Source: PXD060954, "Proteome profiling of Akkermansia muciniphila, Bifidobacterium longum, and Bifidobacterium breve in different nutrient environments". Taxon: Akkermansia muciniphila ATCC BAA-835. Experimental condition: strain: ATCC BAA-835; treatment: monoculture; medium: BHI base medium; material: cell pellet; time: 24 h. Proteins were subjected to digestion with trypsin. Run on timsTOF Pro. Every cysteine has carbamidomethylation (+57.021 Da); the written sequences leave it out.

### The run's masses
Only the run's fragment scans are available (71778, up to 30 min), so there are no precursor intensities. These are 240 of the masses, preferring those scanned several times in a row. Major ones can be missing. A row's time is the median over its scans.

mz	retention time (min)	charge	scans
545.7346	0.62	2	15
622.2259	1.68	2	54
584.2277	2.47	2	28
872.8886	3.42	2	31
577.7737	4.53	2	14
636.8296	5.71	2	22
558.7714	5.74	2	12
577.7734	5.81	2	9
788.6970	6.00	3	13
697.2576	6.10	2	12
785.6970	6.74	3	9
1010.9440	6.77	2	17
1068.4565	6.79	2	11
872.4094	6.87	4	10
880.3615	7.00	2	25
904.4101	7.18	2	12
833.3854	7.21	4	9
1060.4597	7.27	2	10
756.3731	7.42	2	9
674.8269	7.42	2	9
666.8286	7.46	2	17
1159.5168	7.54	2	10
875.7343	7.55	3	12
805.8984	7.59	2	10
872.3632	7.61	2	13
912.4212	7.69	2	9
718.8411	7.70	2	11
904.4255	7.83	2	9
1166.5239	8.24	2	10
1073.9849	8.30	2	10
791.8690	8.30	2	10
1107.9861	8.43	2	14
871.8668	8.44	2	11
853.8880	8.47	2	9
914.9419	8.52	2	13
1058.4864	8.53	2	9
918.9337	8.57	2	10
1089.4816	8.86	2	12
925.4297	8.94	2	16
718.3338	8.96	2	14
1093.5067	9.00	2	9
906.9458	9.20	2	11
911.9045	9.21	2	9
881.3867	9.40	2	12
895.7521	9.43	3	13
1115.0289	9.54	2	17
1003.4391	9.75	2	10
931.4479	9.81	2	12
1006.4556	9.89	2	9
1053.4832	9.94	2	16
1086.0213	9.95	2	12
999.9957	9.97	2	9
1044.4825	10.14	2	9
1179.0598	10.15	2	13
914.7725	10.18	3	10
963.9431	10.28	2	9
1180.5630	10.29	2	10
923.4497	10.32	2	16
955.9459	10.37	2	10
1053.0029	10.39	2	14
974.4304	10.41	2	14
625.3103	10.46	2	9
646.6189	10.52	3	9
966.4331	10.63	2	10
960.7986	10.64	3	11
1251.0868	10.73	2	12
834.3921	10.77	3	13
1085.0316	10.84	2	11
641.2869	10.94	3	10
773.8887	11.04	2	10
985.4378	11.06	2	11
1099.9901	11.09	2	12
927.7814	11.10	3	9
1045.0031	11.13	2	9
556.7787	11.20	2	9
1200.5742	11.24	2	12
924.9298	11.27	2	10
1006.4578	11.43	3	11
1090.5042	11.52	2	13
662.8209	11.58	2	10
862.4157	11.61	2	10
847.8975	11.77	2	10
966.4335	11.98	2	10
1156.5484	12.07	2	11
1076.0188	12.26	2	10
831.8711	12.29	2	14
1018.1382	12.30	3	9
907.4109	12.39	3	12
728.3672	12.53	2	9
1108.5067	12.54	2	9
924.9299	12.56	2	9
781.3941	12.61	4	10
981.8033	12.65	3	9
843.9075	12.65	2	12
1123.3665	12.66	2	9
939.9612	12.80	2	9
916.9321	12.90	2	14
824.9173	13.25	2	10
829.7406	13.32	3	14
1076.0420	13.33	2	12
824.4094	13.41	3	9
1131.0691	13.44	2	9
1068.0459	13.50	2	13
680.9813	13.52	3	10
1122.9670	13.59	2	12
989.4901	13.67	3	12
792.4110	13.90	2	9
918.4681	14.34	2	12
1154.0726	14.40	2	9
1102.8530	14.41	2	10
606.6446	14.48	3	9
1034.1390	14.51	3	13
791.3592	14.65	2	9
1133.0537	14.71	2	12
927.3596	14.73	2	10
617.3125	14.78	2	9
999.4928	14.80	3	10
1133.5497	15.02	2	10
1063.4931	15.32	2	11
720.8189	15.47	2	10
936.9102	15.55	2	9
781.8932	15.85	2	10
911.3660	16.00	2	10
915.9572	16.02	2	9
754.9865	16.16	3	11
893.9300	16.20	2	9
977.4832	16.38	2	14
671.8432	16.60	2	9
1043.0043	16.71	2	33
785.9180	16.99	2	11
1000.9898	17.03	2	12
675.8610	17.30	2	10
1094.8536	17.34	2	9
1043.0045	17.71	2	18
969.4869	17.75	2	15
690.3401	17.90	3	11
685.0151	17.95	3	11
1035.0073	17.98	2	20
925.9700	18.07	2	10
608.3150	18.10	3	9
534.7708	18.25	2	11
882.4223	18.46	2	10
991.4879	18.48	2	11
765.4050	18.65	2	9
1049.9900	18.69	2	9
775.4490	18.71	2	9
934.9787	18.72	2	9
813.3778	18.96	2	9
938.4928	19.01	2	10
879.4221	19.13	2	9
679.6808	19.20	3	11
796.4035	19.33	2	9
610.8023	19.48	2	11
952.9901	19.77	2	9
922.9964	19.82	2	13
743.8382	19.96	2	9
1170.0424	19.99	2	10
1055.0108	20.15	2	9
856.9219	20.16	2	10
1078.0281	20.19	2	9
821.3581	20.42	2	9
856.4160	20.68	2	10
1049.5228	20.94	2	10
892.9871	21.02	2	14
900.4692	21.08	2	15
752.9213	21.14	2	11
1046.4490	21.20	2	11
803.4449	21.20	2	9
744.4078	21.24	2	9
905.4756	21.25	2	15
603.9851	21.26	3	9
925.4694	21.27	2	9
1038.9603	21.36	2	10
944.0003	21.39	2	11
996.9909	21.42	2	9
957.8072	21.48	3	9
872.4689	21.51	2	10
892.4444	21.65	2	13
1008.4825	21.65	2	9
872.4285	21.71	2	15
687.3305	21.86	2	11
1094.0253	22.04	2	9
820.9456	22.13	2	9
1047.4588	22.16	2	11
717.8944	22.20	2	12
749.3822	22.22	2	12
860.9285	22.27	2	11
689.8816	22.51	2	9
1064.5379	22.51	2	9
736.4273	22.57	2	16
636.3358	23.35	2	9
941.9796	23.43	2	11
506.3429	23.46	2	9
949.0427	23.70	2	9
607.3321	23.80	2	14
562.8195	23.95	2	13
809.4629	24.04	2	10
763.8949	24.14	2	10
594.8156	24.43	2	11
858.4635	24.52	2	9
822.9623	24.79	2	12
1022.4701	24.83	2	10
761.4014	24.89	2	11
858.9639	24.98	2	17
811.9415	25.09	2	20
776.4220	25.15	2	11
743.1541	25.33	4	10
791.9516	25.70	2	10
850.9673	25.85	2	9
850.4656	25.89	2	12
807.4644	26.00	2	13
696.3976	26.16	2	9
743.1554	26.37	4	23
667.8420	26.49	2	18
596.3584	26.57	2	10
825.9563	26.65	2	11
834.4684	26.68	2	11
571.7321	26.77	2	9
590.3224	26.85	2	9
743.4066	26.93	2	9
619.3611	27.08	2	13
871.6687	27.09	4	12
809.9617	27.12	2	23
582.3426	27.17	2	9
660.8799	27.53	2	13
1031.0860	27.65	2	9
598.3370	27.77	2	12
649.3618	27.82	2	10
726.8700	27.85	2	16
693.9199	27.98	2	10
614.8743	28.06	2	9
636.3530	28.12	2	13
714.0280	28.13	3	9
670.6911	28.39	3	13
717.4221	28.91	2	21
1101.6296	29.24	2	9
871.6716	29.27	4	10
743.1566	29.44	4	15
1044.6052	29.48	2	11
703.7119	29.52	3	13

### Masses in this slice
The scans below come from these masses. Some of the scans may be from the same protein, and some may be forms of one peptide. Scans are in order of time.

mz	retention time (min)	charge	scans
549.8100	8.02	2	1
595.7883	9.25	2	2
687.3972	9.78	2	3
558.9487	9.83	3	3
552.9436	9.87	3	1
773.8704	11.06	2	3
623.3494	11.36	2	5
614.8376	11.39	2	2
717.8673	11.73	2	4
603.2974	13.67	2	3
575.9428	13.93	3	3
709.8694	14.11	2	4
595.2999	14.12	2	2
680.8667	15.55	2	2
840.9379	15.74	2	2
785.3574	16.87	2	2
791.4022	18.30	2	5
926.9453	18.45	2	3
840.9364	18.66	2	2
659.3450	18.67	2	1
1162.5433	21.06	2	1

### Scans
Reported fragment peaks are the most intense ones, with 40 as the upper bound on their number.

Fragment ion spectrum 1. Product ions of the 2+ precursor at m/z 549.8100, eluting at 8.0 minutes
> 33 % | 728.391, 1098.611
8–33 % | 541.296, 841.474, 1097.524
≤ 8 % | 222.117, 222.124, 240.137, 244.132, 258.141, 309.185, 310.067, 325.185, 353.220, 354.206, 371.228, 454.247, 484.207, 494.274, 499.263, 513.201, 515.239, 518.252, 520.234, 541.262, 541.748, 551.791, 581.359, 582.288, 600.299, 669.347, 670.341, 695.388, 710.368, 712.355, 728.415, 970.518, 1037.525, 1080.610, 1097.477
Fragment annotation: 1098.611 = p, 728.391 = y6, 841.474 = y7, 541.296 = p-NH3^2, 371.228 = b3, 518.252 = y4, 970.518 = y8, 353.220 = b3-H2O, 240.137 = b2-H2O, 258.141 = b2, 582.288 = PLNQE internal, 325.185 = PLN internal, 581.359 = b5, 354.206 = b3-NH3
Interpretation: KEIPLNQEK (99%)

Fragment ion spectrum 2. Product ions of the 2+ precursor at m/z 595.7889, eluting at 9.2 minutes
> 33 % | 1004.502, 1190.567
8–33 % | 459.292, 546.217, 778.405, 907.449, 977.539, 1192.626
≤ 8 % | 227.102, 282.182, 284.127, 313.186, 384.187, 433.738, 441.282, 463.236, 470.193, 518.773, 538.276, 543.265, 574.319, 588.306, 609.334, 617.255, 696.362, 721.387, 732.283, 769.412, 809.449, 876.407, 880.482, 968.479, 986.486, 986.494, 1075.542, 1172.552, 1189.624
Fragment annotation: 1004.502 = y9, 1190.567 = p, 459.292 = y4, 546.217 = PEGFD internal, 778.405 = y7, 907.449 = y8, 1075.542 = y10, 986.494 = y9-H2O, 574.319 = y5, 538.276 = y10^2, 284.127 = b3, 721.387 = y6, 732.283 = b7, 617.255 = b6, 441.282 = y4-H2O, 313.186 = PSK internal, 227.102 = PE internal
Interpretation: DAPEGFDPSKK (99%)

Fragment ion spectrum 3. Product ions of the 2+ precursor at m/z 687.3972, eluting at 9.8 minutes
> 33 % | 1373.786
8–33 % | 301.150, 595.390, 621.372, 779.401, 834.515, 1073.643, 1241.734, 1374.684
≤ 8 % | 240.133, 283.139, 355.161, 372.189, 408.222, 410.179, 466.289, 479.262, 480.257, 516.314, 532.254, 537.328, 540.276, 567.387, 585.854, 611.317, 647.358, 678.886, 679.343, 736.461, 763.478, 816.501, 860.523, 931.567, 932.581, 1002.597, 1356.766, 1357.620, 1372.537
Fragment annotation: 1373.786 = p, 595.390 = b6, 1241.734 = b14, 301.150 = y3, 1073.643 = b12, 834.515 = b9, 779.401 = y9, 621.372 = b14^2, 540.276 = y6, 537.328 = b12^2, 763.478 = b8, 678.886 = p-NH3^2, 479.262 = PAAPAA internal, 931.567 = b10, 372.189 = y4, 240.133 = APA internal, 1002.597 = b11, 611.317 = y7, 408.222 = PAAPA internal, 283.139 = y3-H2O, 466.289 = b10^2, 585.854 = b13^2, 816.501 = b9-H2O, 355.161 = y4-NH3
Interpretation: KKAPAVPAAPAAPAN (99%)

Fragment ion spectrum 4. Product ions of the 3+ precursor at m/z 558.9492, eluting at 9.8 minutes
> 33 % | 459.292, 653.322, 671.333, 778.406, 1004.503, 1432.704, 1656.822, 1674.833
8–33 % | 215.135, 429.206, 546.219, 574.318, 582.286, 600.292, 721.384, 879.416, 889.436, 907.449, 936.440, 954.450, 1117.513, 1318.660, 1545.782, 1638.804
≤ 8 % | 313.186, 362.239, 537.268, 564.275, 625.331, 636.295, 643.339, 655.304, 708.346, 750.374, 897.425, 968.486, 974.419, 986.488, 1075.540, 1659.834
Relative to scan 2, this peptide measures about 484.26 Da heavier. The peaks in common include that scan's y4, y5, y6, y7, y8, y9 and y10.
Fragment annotation: 1674.833 = p, 459.292 = y4, 653.322 = b6-H2O, 778.406 = y7, 1004.503 = y9, 1432.704 = y13, 671.333 = b6, 907.449 = y8, 574.318 = y5, 582.286 = b5-H2O, 721.384 = y6, 1545.782 = y14, 889.436 = y8-H2O, 546.219 = PEGFD internal, 1318.660 = y12, 936.440 = b9-H2O, 879.416 = b8-H2O, 600.292 = b5, 954.450 = b9, 429.206 = NKDA internal, 708.346 = y13-NH3^2, 1075.540 = y10, 986.488 = y9-H2O, 750.374 = b7-H2O, 897.425 = b8, 313.186 = PSK internal, 362.239 = y3, 643.339 = a6
Interpretation: ELNKDAPEGFDPSKK (99%)

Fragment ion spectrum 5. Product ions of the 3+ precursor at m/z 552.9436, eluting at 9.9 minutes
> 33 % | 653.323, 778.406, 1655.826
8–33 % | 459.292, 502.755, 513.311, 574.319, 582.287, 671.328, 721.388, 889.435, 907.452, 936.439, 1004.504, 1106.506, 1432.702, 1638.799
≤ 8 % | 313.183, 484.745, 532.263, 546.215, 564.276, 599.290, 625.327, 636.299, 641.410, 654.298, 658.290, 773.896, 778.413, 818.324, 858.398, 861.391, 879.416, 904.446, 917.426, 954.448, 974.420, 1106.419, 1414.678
Compared with scan 4, the neutral mass is about 18.02 Da lighter. Shared peaks include scan 4's y4, y5, y6, y7, y8, y9 and y13. Shifted by that mass: that scan's b5 to 582.287, b6 to 653.323, b8 to 879.416, b9 to 936.439.
Fragment annotation: 653.323 = b6, 778.406 = y7, 459.292 = y4, 907.452 = y8, 582.287 = b5, 574.319 = y5, 1432.702 = y13, 502.755 = y9^2, 721.388 = y6, 936.439 = b9, 889.435 = y8-H2O, 1004.504 = y9, 879.416 = b8, 546.215 = PEGFD internal, 625.327 = a6, 636.299 = b6-NH3, 564.276 = b5-H2O
Interpretation: [Glu->pyro-Glu]-ELNKDAPEGFDPSKK (70%); alternatively another sequence or form (30%)

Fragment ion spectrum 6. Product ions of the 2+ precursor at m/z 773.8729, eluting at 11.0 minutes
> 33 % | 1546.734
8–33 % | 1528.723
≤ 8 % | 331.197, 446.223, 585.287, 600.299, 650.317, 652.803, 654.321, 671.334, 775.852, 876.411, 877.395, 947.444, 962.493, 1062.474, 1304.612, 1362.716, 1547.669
Relative to scan 4, the neutral mass is about 128.09 Da lighter. Shared peaks include that scan's b5 and b6. Shifted by that mass: scan 4's y4 to 331.197 (y3 here), y5 to 446.223 (y4 here), y7 to 650.317 (y6 here), y9 to 876.411 (y8 here), y10 to 947.444 (y9 here).
Fragment annotation: 1546.734 = p, 331.197 = y3, 671.334 = b6, 1304.612 = y12, 876.411 = y8, 947.444 = y9, 600.299 = b5, 652.803 = y12^2, 650.317 = y6, 446.223 = y4, 1062.474 = y10
Interpretation: ELNKDAPEGFDPSK (99%)

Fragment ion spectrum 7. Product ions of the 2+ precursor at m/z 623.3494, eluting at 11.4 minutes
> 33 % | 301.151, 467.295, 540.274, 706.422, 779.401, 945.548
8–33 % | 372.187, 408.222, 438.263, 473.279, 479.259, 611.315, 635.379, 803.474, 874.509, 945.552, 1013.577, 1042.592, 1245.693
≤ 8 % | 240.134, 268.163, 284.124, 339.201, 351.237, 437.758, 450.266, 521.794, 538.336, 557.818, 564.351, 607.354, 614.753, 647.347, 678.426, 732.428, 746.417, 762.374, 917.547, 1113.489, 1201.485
Compared with scan 3, this peptide measures about 128.10 Da lighter. The peaks in common include scan 3's y3, y4, y6, y7 and y9. Shifted by that mass: scan 3's b6 to 467.295 (b5 here), b8 to 635.379 (b7 here), b9 to 706.422 (b8 here), b10 to 803.474 (b9 here), b11 to 874.509 (b10 here).
Fragment annotation: 301.151 = y3, 706.422 = b8, 467.295 = b5, 779.401 = y9, 540.274 = y6, 945.552 = b11, 479.259 = PAAPAA internal, 1245.693 = p, 874.509 = b10, 372.187 = y4, 635.379 = b7, 611.315 = y7, 1042.592 = b12, 408.222 = PAAPA internal, 803.474 = b9, 473.279 = b11^2, 284.124 = y3-NH3, 339.201 = APAV internal, 437.758 = b10^2, 678.426 = a8, 564.351 = b6, 917.547 = a11, 450.266 = b5-NH3, 268.163 = PAV internal, 762.374 = y9-NH3, 240.134 = APA internal
Interpretation: KAPAVPAAPAAPAN (99%)

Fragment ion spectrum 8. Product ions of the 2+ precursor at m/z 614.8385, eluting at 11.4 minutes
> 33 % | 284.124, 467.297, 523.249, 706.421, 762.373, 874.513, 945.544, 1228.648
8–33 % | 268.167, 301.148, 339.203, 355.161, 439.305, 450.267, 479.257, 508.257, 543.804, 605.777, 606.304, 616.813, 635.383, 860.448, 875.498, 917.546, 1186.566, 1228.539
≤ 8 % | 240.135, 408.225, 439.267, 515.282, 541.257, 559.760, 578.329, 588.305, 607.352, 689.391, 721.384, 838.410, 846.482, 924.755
Fragment annotation: 706.421 = b8, 284.124 = y3, 945.544 = b11, 467.297 = b5, 874.513 = b10, 523.249 = y6, 762.373 = y9, 355.161 = y4, 479.257 = PAAPAA internal, 339.203 = APAV internal, 635.383 = b7, 450.267 = b5-NH3, 917.546 = a11, 240.135 = APA internal, 689.391 = b8-NH3, 408.225 = PAAPA internal
Interpretation: KAPAVPAAPAAPAN[Ammonia-loss] (40%); alternatively another sequence or form (60%)

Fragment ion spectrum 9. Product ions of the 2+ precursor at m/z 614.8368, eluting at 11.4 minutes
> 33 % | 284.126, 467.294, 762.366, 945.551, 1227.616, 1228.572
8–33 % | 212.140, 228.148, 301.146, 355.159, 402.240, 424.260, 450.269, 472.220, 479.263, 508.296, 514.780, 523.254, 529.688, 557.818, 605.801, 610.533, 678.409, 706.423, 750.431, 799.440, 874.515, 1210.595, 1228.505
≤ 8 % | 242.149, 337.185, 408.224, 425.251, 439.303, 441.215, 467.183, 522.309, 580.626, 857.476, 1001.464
Fragment annotation: 945.551 = b11, 467.294 = b5, 284.126 = y3, 762.366 = y9, 706.423 = b8, 523.254 = y6, 874.515 = b10, 479.263 = PAAPAA internal, 355.159 = y4, 402.240 = b9^2, 450.269 = b5-NH3, 857.476 = b10-NH3, 337.185 = PAAP internal, 439.303 = a5, 408.224 = PAAPA internal
Interpretation: KAPAVPAAPAAPAN[Ammonia-loss] (40%); alternatively another sequence or form (60%)

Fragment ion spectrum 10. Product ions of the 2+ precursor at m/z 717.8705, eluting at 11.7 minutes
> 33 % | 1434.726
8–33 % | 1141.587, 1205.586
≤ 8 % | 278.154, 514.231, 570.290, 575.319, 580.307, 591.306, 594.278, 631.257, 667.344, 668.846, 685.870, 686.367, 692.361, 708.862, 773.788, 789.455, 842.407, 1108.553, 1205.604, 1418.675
Fragment annotation: 1434.726 = p, 1205.586 = y11, 1141.587 = y11-CH4SO, 575.319 = y5, 686.367 = p-CH4SO^2 13C, 708.862 = p-H2O^2, 685.870 = p-CH4SO^2, 1108.553 = y10, 789.455 = y7, 278.154 = y2, 842.407 = b8-H2O, 514.231 = b5-NH3, 667.344 = y12^2, 570.290 = b11-H2O^2
Interpretation: TKPGM[Oxidation]DITPTVMK (90%); alternatively TKP[Oxidation]GMDITPTVMK (5%)
Positional isomers that this scan does not fully resolve.

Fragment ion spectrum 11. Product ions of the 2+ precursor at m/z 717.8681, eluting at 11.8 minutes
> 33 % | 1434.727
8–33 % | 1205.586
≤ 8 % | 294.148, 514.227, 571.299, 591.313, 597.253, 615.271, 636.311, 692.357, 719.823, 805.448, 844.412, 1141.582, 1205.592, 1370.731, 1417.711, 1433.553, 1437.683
Fragment annotation: 1434.727 = p, 571.299 = b11^2, 591.313 = y5, 692.357 = y6, 1205.592 = y11, 844.412 = b8, 1141.582 = b11, 636.311 = b12-NH3^2, 805.448 = y7, 294.148 = y2
Interpretation: TKPGMDITPTVM[Oxidation]K (90%)

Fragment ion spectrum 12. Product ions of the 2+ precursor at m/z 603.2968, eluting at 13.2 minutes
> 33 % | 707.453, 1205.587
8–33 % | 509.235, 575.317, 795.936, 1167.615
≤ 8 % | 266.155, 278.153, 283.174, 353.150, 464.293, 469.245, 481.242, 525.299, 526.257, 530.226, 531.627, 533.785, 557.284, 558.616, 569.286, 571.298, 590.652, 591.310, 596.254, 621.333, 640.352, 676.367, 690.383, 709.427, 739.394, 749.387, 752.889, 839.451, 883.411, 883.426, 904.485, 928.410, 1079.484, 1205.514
Fragment annotation: 1205.587 = p, 575.317 = y5, 676.367 = y6, 571.298 = p-CH4SO^2, 278.153 = y2, 526.257 = y9^2, 530.226 = b5, 904.485 = y8
Interpretation: PGM[Oxidation]DITPTVMK (75%); alternatively another sequence or form (25%)

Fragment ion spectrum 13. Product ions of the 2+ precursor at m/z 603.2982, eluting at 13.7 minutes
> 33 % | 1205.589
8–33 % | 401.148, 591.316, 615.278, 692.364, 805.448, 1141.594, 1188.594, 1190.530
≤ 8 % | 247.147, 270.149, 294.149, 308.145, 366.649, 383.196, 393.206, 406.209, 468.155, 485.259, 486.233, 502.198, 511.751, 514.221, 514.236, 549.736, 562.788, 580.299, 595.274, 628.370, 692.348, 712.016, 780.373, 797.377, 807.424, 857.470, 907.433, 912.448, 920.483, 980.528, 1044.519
Against scan 11, the neutral mass is about 229.14 Da lighter. The peaks in common include scan 11's y2, y5, y6 and y7. Shifted by that mass: scan 11's b8 to 615.278 (b6 here), b11 to 912.448 (b9 here).
Fragment annotation: 1205.589 = p, 401.148 = b4, 591.316 = y5, 692.364 = y6, 805.448 = y7, 615.278 = b6, 920.483 = y8, 294.149 = y2, 628.370 = y6-CH4SO, 912.448 = b9, 514.236 = b5
Interpretation: PGMDITPTVM[Oxidation]K (99%)

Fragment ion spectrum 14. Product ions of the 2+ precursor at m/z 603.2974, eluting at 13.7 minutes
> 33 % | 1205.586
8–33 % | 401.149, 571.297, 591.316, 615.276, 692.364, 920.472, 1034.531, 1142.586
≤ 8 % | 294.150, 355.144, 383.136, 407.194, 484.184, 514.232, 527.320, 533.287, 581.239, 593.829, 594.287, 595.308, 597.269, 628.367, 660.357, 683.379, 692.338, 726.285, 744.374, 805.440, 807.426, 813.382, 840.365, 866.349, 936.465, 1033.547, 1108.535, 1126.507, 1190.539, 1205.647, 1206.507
The same precursor as scan 13 and at about the same time. The peaks in common include that scan's b4, b5, b6, y2, y5, y6, y7 and y8.
Fragment annotation: 1205.586 = p, 591.316 = y5, 401.149 = b4, 615.276 = b6, 920.472 = y8, 571.297 = p-CH4SO^2, 692.364 = y6, 628.367 = y6-CH4SO, 597.269 = b6-H2O, 294.150 = y2, 813.382 = b8, 514.232 = b5, 805.440 = y7, 594.287 = p-H2O^2, 1108.535 = y10, 527.320 = y5-CH4SO, 383.136 = b4-H2O
Interpretation: PGMDITPTVM[Oxidation]K (99%)

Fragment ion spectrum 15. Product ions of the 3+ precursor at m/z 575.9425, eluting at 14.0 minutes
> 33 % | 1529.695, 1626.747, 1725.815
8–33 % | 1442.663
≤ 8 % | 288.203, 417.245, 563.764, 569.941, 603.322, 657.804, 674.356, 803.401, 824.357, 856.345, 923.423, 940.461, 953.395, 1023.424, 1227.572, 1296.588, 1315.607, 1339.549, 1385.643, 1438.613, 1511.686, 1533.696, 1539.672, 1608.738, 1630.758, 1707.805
Fragment annotation: no ion series assigned
Interpretation: no confident match

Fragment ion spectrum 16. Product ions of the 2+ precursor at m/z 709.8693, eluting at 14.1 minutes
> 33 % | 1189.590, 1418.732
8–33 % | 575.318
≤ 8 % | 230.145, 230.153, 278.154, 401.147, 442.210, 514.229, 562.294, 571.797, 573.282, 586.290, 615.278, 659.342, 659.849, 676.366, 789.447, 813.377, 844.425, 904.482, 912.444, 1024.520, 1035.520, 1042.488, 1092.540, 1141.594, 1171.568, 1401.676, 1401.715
Compared with scan 11, the neutral mass is about 16.00 Da lighter. Shared peaks include scan 11's b8 and b11. Moved by the same mass: that scan's y2 to 278.154, y5 to 575.318, y6 to 676.366, y7 to 789.447, y11 to 1189.590.
Fragment annotation: 1189.590 = y11, 1418.732 = p, 575.318 = y5, 676.366 = y6, 615.278 = PGMDIT internal, 401.147 = PGMD internal, 659.849 = y12^2 13C, 904.482 = y8, 659.342 = y12^2, 278.154 = y2, 1092.540 = y10, 789.447 = y7, 1024.520 = b10-H2O, 586.290 = y11-H2O^2, 514.229 = PGMDI internal, 1035.520 = y9, 562.294 = b11-H2O^2, 1141.594 = b11, 844.425 = b8, 230.153 = b2, 1171.568 = y11-H2O
Interpretation: TKPGMDITPTVMK (99%)

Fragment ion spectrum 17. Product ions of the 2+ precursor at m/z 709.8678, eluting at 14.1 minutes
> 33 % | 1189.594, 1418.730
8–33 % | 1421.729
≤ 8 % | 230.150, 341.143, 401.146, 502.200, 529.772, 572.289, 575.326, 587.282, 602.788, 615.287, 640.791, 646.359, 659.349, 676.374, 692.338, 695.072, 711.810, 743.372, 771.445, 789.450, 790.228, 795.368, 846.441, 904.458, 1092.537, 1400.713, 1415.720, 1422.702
Same precursor as scan 16 and at about the same time. The peaks in common include scan 16's b2, y5, y6, y7, y10, y11 and y12^2.
Fragment annotation: 1418.730 = p, 1189.594 = y11, 575.326 = y5, 676.374 = y6, 789.450 = y7, 743.372 = b7, 401.146 = PGMD internal, 659.349 = y12^2, 230.150 = b2, 771.445 = y7-H2O, 1092.537 = y10
Interpretation: TKPGMDITPTVMK (99%)

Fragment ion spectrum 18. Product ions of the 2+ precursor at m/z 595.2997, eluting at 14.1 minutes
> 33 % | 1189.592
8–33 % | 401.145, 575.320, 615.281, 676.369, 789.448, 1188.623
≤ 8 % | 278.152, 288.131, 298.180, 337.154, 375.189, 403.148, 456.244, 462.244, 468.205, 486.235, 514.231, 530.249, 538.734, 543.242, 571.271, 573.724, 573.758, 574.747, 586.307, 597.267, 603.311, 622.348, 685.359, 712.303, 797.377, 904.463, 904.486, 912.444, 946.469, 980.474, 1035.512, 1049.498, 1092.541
Relative to scan 14, the neutral mass is about 16.00 Da lighter. Recurring here: scan 14's b4, b5 and b6. Shifted by that mass: scan 14's y2 to 278.152, y5 to 575.320, y6 to 676.369, y7 to 789.448, y8 to 904.486.
Fragment annotation: 1189.592 = p, 401.145 = b4, 575.320 = y5, 615.281 = b6, 789.448 = y7, 676.369 = y6, 1092.541 = y10, 904.486 = y8, 278.152 = y2, 1035.512 = y9, 514.231 = b5, 912.444 = b9, 597.267 = b6-H2O, 486.235 = a5
Interpretation: PGMDITPTVMK (99%)

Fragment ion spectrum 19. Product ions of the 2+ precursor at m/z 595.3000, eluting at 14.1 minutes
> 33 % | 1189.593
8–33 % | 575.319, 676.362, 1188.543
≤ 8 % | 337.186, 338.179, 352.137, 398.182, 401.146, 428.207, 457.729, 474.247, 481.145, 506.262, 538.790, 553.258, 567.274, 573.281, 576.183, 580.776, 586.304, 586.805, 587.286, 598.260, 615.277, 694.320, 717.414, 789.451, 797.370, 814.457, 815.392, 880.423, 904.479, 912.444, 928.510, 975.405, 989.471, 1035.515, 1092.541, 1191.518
The same precursor as scan 18 and at about the same time. Shared peaks include that scan's b6, b9, y5, y6, y7, y8, y9 and y10.
Fragment annotation: 1189.593 = p, 676.362 = y6, 575.319 = y5, 904.479 = y8, 1092.541 = y10, 615.277 = b6, 789.451 = y7, 587.286 = a6, 1035.515 = y9, 401.146 = b4, 912.444 = b9, 694.320 = b7-H2O
Interpretation: PGMDITPTVMK (99%)

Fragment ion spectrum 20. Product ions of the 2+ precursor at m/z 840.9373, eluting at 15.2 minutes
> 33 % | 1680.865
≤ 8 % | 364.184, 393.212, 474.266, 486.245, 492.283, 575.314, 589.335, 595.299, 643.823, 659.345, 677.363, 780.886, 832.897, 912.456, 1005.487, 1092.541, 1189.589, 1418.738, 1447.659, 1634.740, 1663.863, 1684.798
Compared with scan 16, the neutral mass is about 262.14 Da heavier. The peaks in common include that scan's y5, y10, y11 and y12^2. Shifted by that mass: scan 16's b2 to 492.283 (b4 here).
Fragment annotation: 1680.865 = p, 1189.589 = y11, 1418.738 = y13, 659.345 = y12^2, 492.283 = b4, 575.314 = y5, 364.184 = b3, 474.266 = b4-H2O, 393.212 = YTK internal, 595.299 = y11^2, 1092.541 = y10, 589.335 = b5, 643.823 = b12-H2O^2
Interpretation: VYTKPGMDITPTVMK (90%)

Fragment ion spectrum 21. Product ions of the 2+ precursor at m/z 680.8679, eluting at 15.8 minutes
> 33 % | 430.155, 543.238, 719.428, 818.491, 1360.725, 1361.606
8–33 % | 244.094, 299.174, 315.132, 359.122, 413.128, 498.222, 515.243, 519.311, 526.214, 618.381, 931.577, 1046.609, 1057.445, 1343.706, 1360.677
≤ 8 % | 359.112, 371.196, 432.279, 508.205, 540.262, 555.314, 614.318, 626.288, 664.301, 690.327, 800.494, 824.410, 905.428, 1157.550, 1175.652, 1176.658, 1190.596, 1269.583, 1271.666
Fragment annotation: 818.491 = y8, 719.428 = y7, 1360.725 = p, 430.155 = b4, 543.238 = b5, 618.381 = y6, 519.311 = y5, 413.128 = b4-NH3, 515.243 = a5, 931.577 = y9, 1046.609 = y10, 244.094 = NE internal, 526.214 = b5-NH3, 315.132 = b3, 824.410 = b8-H2O, 1176.658 = y11 13C, 432.279 = y4, 1271.666 = y12-H2O, 1175.652 = y11, 800.494 = y8-H2O
Interpretation: ANEDIVTVSTIAK (99%)

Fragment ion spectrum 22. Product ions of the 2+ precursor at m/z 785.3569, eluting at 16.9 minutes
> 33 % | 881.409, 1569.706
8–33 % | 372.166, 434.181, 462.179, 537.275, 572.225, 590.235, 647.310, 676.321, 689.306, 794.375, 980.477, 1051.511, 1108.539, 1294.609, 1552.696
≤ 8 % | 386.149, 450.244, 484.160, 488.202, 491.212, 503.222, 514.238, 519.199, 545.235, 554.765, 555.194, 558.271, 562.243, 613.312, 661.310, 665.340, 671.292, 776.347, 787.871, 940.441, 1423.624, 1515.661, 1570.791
Fragment annotation: 1569.706 = p, 881.409 = y7, 434.181 = a4, 980.477 = y8, 676.321 = y12^2, 1294.609 = y11, 689.306 = b7, 1108.539 = y10, 537.275 = y4, 372.166 = GWGA internal, 590.235 = b6, 462.179 = b4, 572.225 = b6-H2O, 794.375 = y6, 1051.511 = y9, 562.243 = a6, 671.292 = b7-H2O, 661.310 = a7, 519.199 = b5, 665.340 = y5, 450.244 = y3, 554.765 = y10^2
Interpretation: SMGWGAVSEQSFQR (99%)

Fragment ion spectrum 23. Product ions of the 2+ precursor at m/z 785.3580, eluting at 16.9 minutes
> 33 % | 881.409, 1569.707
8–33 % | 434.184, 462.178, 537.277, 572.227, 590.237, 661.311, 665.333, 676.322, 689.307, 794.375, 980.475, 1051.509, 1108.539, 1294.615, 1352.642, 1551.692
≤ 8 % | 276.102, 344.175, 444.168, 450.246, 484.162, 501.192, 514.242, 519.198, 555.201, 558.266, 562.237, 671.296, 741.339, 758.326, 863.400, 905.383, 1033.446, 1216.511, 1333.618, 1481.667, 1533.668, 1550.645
Same precursor as scan 22 and at about the same time. Shared peaks include that scan's y5, y6, y7, y8, y9, y10, y11 and y12^2.
Fragment annotation: 1569.707 = p, 881.409 = y7, 1294.615 = y11, 980.475 = y8, 1108.539 = y10, 689.307 = b7, 434.184 = a4, 590.237 = b6, 676.322 = y12^2, 537.277 = y4, 794.375 = y6, 665.333 = y5, 661.311 = a7, 1051.509 = y9, 462.178 = b4, 572.227 = b6-H2O, 671.296 = b7-H2O, 519.198 = b5, 276.102 = b3, 501.192 = b5-H2O, 450.246 = y3, 905.383 = b9, 863.400 = y7-H2O, 1333.618 = y12-H2O, 758.326 = b8-H2O, 444.168 = b4-H2O, 1033.446 = b10
Interpretation: SMGWGAVSEQSFQR (99%)

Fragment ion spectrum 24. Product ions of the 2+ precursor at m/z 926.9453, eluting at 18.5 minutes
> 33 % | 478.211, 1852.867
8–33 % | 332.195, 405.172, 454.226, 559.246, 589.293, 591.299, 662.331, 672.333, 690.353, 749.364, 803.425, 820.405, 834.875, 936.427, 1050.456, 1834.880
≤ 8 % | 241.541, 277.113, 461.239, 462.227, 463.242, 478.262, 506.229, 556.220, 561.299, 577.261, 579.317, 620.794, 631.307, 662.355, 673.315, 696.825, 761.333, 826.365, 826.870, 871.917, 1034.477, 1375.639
Fragment annotation: 1852.867 = p, 478.211 = y4, 749.364 = y7, 1050.456 = y10, 662.331 = y6, 589.293 = b5, 834.875 = y15^2, 803.425 = b7, 690.353 = b6, 591.299 = y5, 332.195 = b3, 405.172 = FEQ internal, 672.333 = b6-H2O, 820.405 = y8, 1375.639 = y13-NH3, 561.299 = a5, 826.870 = y15-NH3^2 13C, 761.333 = y14^2, 461.239 = b4, 826.365 = y15-NH3^2, 696.825 = y13^2, 673.315 = b6-NH3
Interpretation: IAFEQTLDDASAISDEK (99%)

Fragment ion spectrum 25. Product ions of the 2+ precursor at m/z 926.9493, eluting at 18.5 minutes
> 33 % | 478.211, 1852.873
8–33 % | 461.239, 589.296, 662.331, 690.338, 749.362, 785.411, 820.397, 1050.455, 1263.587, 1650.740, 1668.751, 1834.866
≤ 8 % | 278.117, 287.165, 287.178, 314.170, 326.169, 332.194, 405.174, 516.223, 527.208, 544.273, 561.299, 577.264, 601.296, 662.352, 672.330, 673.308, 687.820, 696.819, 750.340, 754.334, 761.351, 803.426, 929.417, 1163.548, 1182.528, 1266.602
Same precursor as scan 24 and at about the same time. Shared peaks include scan 24's b7, y4, y6, y7, y8, y10, y13^2 and y14^2.
Fragment annotation: 1852.873 = p, 478.211 = y4, 1668.751 = y15, 589.296 = b5, 690.338 = b6, 1050.455 = y10, 749.362 = y7, 820.397 = y8, 662.331 = y6, 461.239 = b4, 785.411 = b7-H2O, 1650.740 = y15-H2O, 672.330 = b6-H2O, 405.174 = FEQ internal, 803.426 = b7, 687.820 = y13-H2O^2, 1163.548 = y11, 696.819 = y13^2, 673.308 = b6-NH3, 561.299 = a5, 332.194 = b3, 761.351 = y14^2
Interpretation: IAFEQTLDDASAISDEK (90%)

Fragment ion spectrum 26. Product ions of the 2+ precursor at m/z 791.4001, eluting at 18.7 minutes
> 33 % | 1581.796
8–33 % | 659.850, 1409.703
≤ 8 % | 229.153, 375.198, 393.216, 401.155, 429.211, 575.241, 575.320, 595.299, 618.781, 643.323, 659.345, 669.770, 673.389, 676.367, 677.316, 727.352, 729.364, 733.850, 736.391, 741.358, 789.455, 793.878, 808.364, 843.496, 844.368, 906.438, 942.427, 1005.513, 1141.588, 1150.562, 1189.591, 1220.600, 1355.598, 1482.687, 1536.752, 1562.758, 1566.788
Against scan 20, the neutral mass is about 99.07 Da lighter. Recurring here: that scan's y5, y11, y11^2 and y12^2. Moved by the same mass: that scan's b4 to 393.216 (b3 here).
Fragment annotation: 1581.796 = p, 1189.591 = y11, 659.345 = y12^2, 906.438 = b8, 575.320 = y5, 393.216 = b3, 375.198 = b3-H2O, 595.299 = y11^2, 789.455 = y7, 676.367 = y6
Interpretation: YTKPGMDITPTVMK (85%); alternatively another sequence or form (15%)

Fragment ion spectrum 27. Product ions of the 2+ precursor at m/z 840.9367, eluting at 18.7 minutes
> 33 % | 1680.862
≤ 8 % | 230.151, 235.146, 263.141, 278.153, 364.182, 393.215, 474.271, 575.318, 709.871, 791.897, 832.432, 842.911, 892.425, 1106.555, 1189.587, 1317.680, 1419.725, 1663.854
The same precursor as scan 20, but 3 min later. Recurring here: that scan's b3, y5 and y11.
Fragment annotation: 1680.862 = p, 1189.587 = y11, 575.318 = y5, 1317.680 = y12, 364.182 = b3, 263.141 = b2, 709.871 = y13^2, 832.432 = p-NH3^2, 474.271 = b4-H2O, 278.153 = y2, 393.215 = YTK internal, 1106.555 = b10, 235.146 = a2, 892.425 = b8
Interpretation: VYTKPGMDITPTVMK (90%)

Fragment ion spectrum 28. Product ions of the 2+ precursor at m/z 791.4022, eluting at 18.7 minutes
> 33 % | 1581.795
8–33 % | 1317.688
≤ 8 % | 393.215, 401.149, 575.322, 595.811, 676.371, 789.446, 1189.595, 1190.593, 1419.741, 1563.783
Same precursor as scan 26 and at about the same time. Shared peaks include that scan's b3, y5, y6, y7 and y11.
Fragment annotation: 1581.795 = p, 1317.688 = y12, 575.322 = y5, 393.215 = b3, 1189.595 = y11, 789.446 = y7, 676.371 = y6
Interpretation: YTKPGMDITPTVMK (90%)

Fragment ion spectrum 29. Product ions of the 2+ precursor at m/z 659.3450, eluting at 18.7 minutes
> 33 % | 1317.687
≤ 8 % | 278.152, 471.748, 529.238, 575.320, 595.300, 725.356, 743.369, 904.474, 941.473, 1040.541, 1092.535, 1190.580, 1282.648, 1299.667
Against scan 16, the neutral mass is about 101.05 Da lighter. The peaks in common include that scan's y2, y5, y8 and y10. Moved by the same mass: that scan's b8 to 743.369 (b7 here), b11 to 1040.541 (b10 here).
Fragment annotation: 1317.687 = p, 575.320 = y5, 595.300 = y11^2, 1040.541 = b10, 278.152 = y2, 529.238 = b5, 1092.535 = y10, 941.473 = b9, 743.369 = b7, 725.356 = b7-H2O, 904.474 = y8
Interpretation: KPGMDITPTVMK (99%)

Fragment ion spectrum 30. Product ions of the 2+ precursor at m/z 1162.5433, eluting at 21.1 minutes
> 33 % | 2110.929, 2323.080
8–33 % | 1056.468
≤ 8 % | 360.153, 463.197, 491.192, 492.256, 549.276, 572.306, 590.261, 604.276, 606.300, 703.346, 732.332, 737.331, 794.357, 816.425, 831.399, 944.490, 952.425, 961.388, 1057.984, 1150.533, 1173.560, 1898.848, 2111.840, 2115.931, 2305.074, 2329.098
Fragment annotation: no ion series assigned
Interpretation: unidentified
Several fragments fit a peptide of similar m/z: VIPDFMIQGGDPTGTGMGGPGYR (2+), giving 492.256 = y4, 549.276 = y5, 572.306 = b5, 606.300 = y6, 703.346 = b6, 794.357 = y8, 944.490 = b8, 952.425 = y10, 1150.533 = y12, 1173.560 = b11, 1898.848 = y19, 2110.929 = y21

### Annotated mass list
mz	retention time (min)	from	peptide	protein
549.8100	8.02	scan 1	KEIPLNQEK	Antitoxin SocA-like Panacea domain-containing protein (B2UMW1)
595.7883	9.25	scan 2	DAPEGFDPSKK	Outer membrane chaperone Skp (OmpH) (B2UND1)
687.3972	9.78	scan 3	KKAPAVPAAPAAPAN	Outer membrane chaperone Skp (OmpH) (B2UND1)
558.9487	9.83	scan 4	ELNKDAPEGFDPSKK	Outer membrane chaperone Skp (OmpH) (B2UND1)
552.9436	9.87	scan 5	[Glu->pyro-Glu]-ELNKDAPEGFDPSKK (uncertain)	Outer membrane chaperone Skp (OmpH) (B2UND1), if the peptide is right
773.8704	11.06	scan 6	ELNKDAPEGFDPSK	Outer membrane chaperone Skp (OmpH) (B2UND1)
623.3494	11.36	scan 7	KAPAVPAAPAAPAN	Outer membrane chaperone Skp (OmpH) (B2UND1)
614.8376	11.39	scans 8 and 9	KAPAVPAAPAAPAN[Ammonia-loss] (only a guess)	Outer membrane chaperone Skp (OmpH) (B2UND1), if the peptide is right
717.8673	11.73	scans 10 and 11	TKPGM[Oxidation]DITPTVMK (site uncertain)	Outer membrane chaperone Skp (OmpH) (B2UND1)
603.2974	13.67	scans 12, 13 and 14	PGMDITPTVM[Oxidation]K	Outer membrane chaperone Skp (OmpH) (B2UND1)
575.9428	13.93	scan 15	unassigned	-
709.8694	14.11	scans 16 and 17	TKPGMDITPTVMK	Outer membrane chaperone Skp (OmpH) (B2UND1)
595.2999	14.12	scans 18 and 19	PGMDITPTVMK	Outer membrane chaperone Skp (OmpH) (B2UND1)
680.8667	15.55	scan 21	ANEDIVTVSTIAK	Antitoxin SocA-like Panacea domain-containing protein (B2UMW1)
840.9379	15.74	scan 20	VYTKPGMDITPTVMK	Outer membrane chaperone Skp (OmpH) (B2UND1)
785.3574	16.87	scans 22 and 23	SMGWGAVSEQSFQR	Antitoxin SocA-like Panacea domain-containing protein (B2UMW1)
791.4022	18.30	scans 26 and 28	YTKPGMDITPTVMK	Outer membrane chaperone Skp (OmpH) (B2UND1)
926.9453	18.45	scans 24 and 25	IAFEQTLDDASAISDEK	Antitoxin SocA-like Panacea domain-containing protein (B2UMW1)
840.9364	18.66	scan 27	VYTKPGMDITPTVMK	Outer membrane chaperone Skp (OmpH) (B2UND1)
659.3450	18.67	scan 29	KPGMDITPTVMK	Outer membrane chaperone Skp (OmpH) (B2UND1)
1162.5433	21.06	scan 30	unassigned	-

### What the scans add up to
- Scans 1, 21, 22, 23, 24 and 25: 4 peptides of Antitoxin SocA-like Panacea domain-containing protein (Amuc_0327, B2UMW1). These scans cover residues 9-35, 97-105 and 164-180 of its 195 residues.
- Scans 2, 3, 4, 6, 7, 10, 11, 13, 14, 16, 17, 18, 19, 20, 26, 27, 28 and 29: 10 peptides of Outer membrane chaperone Skp (OmpH) (Amuc_0405, B2UND1). These scans cover residues 168-211 of its 211 residues. Scans 5, 8, 9 and 12 may belong here too.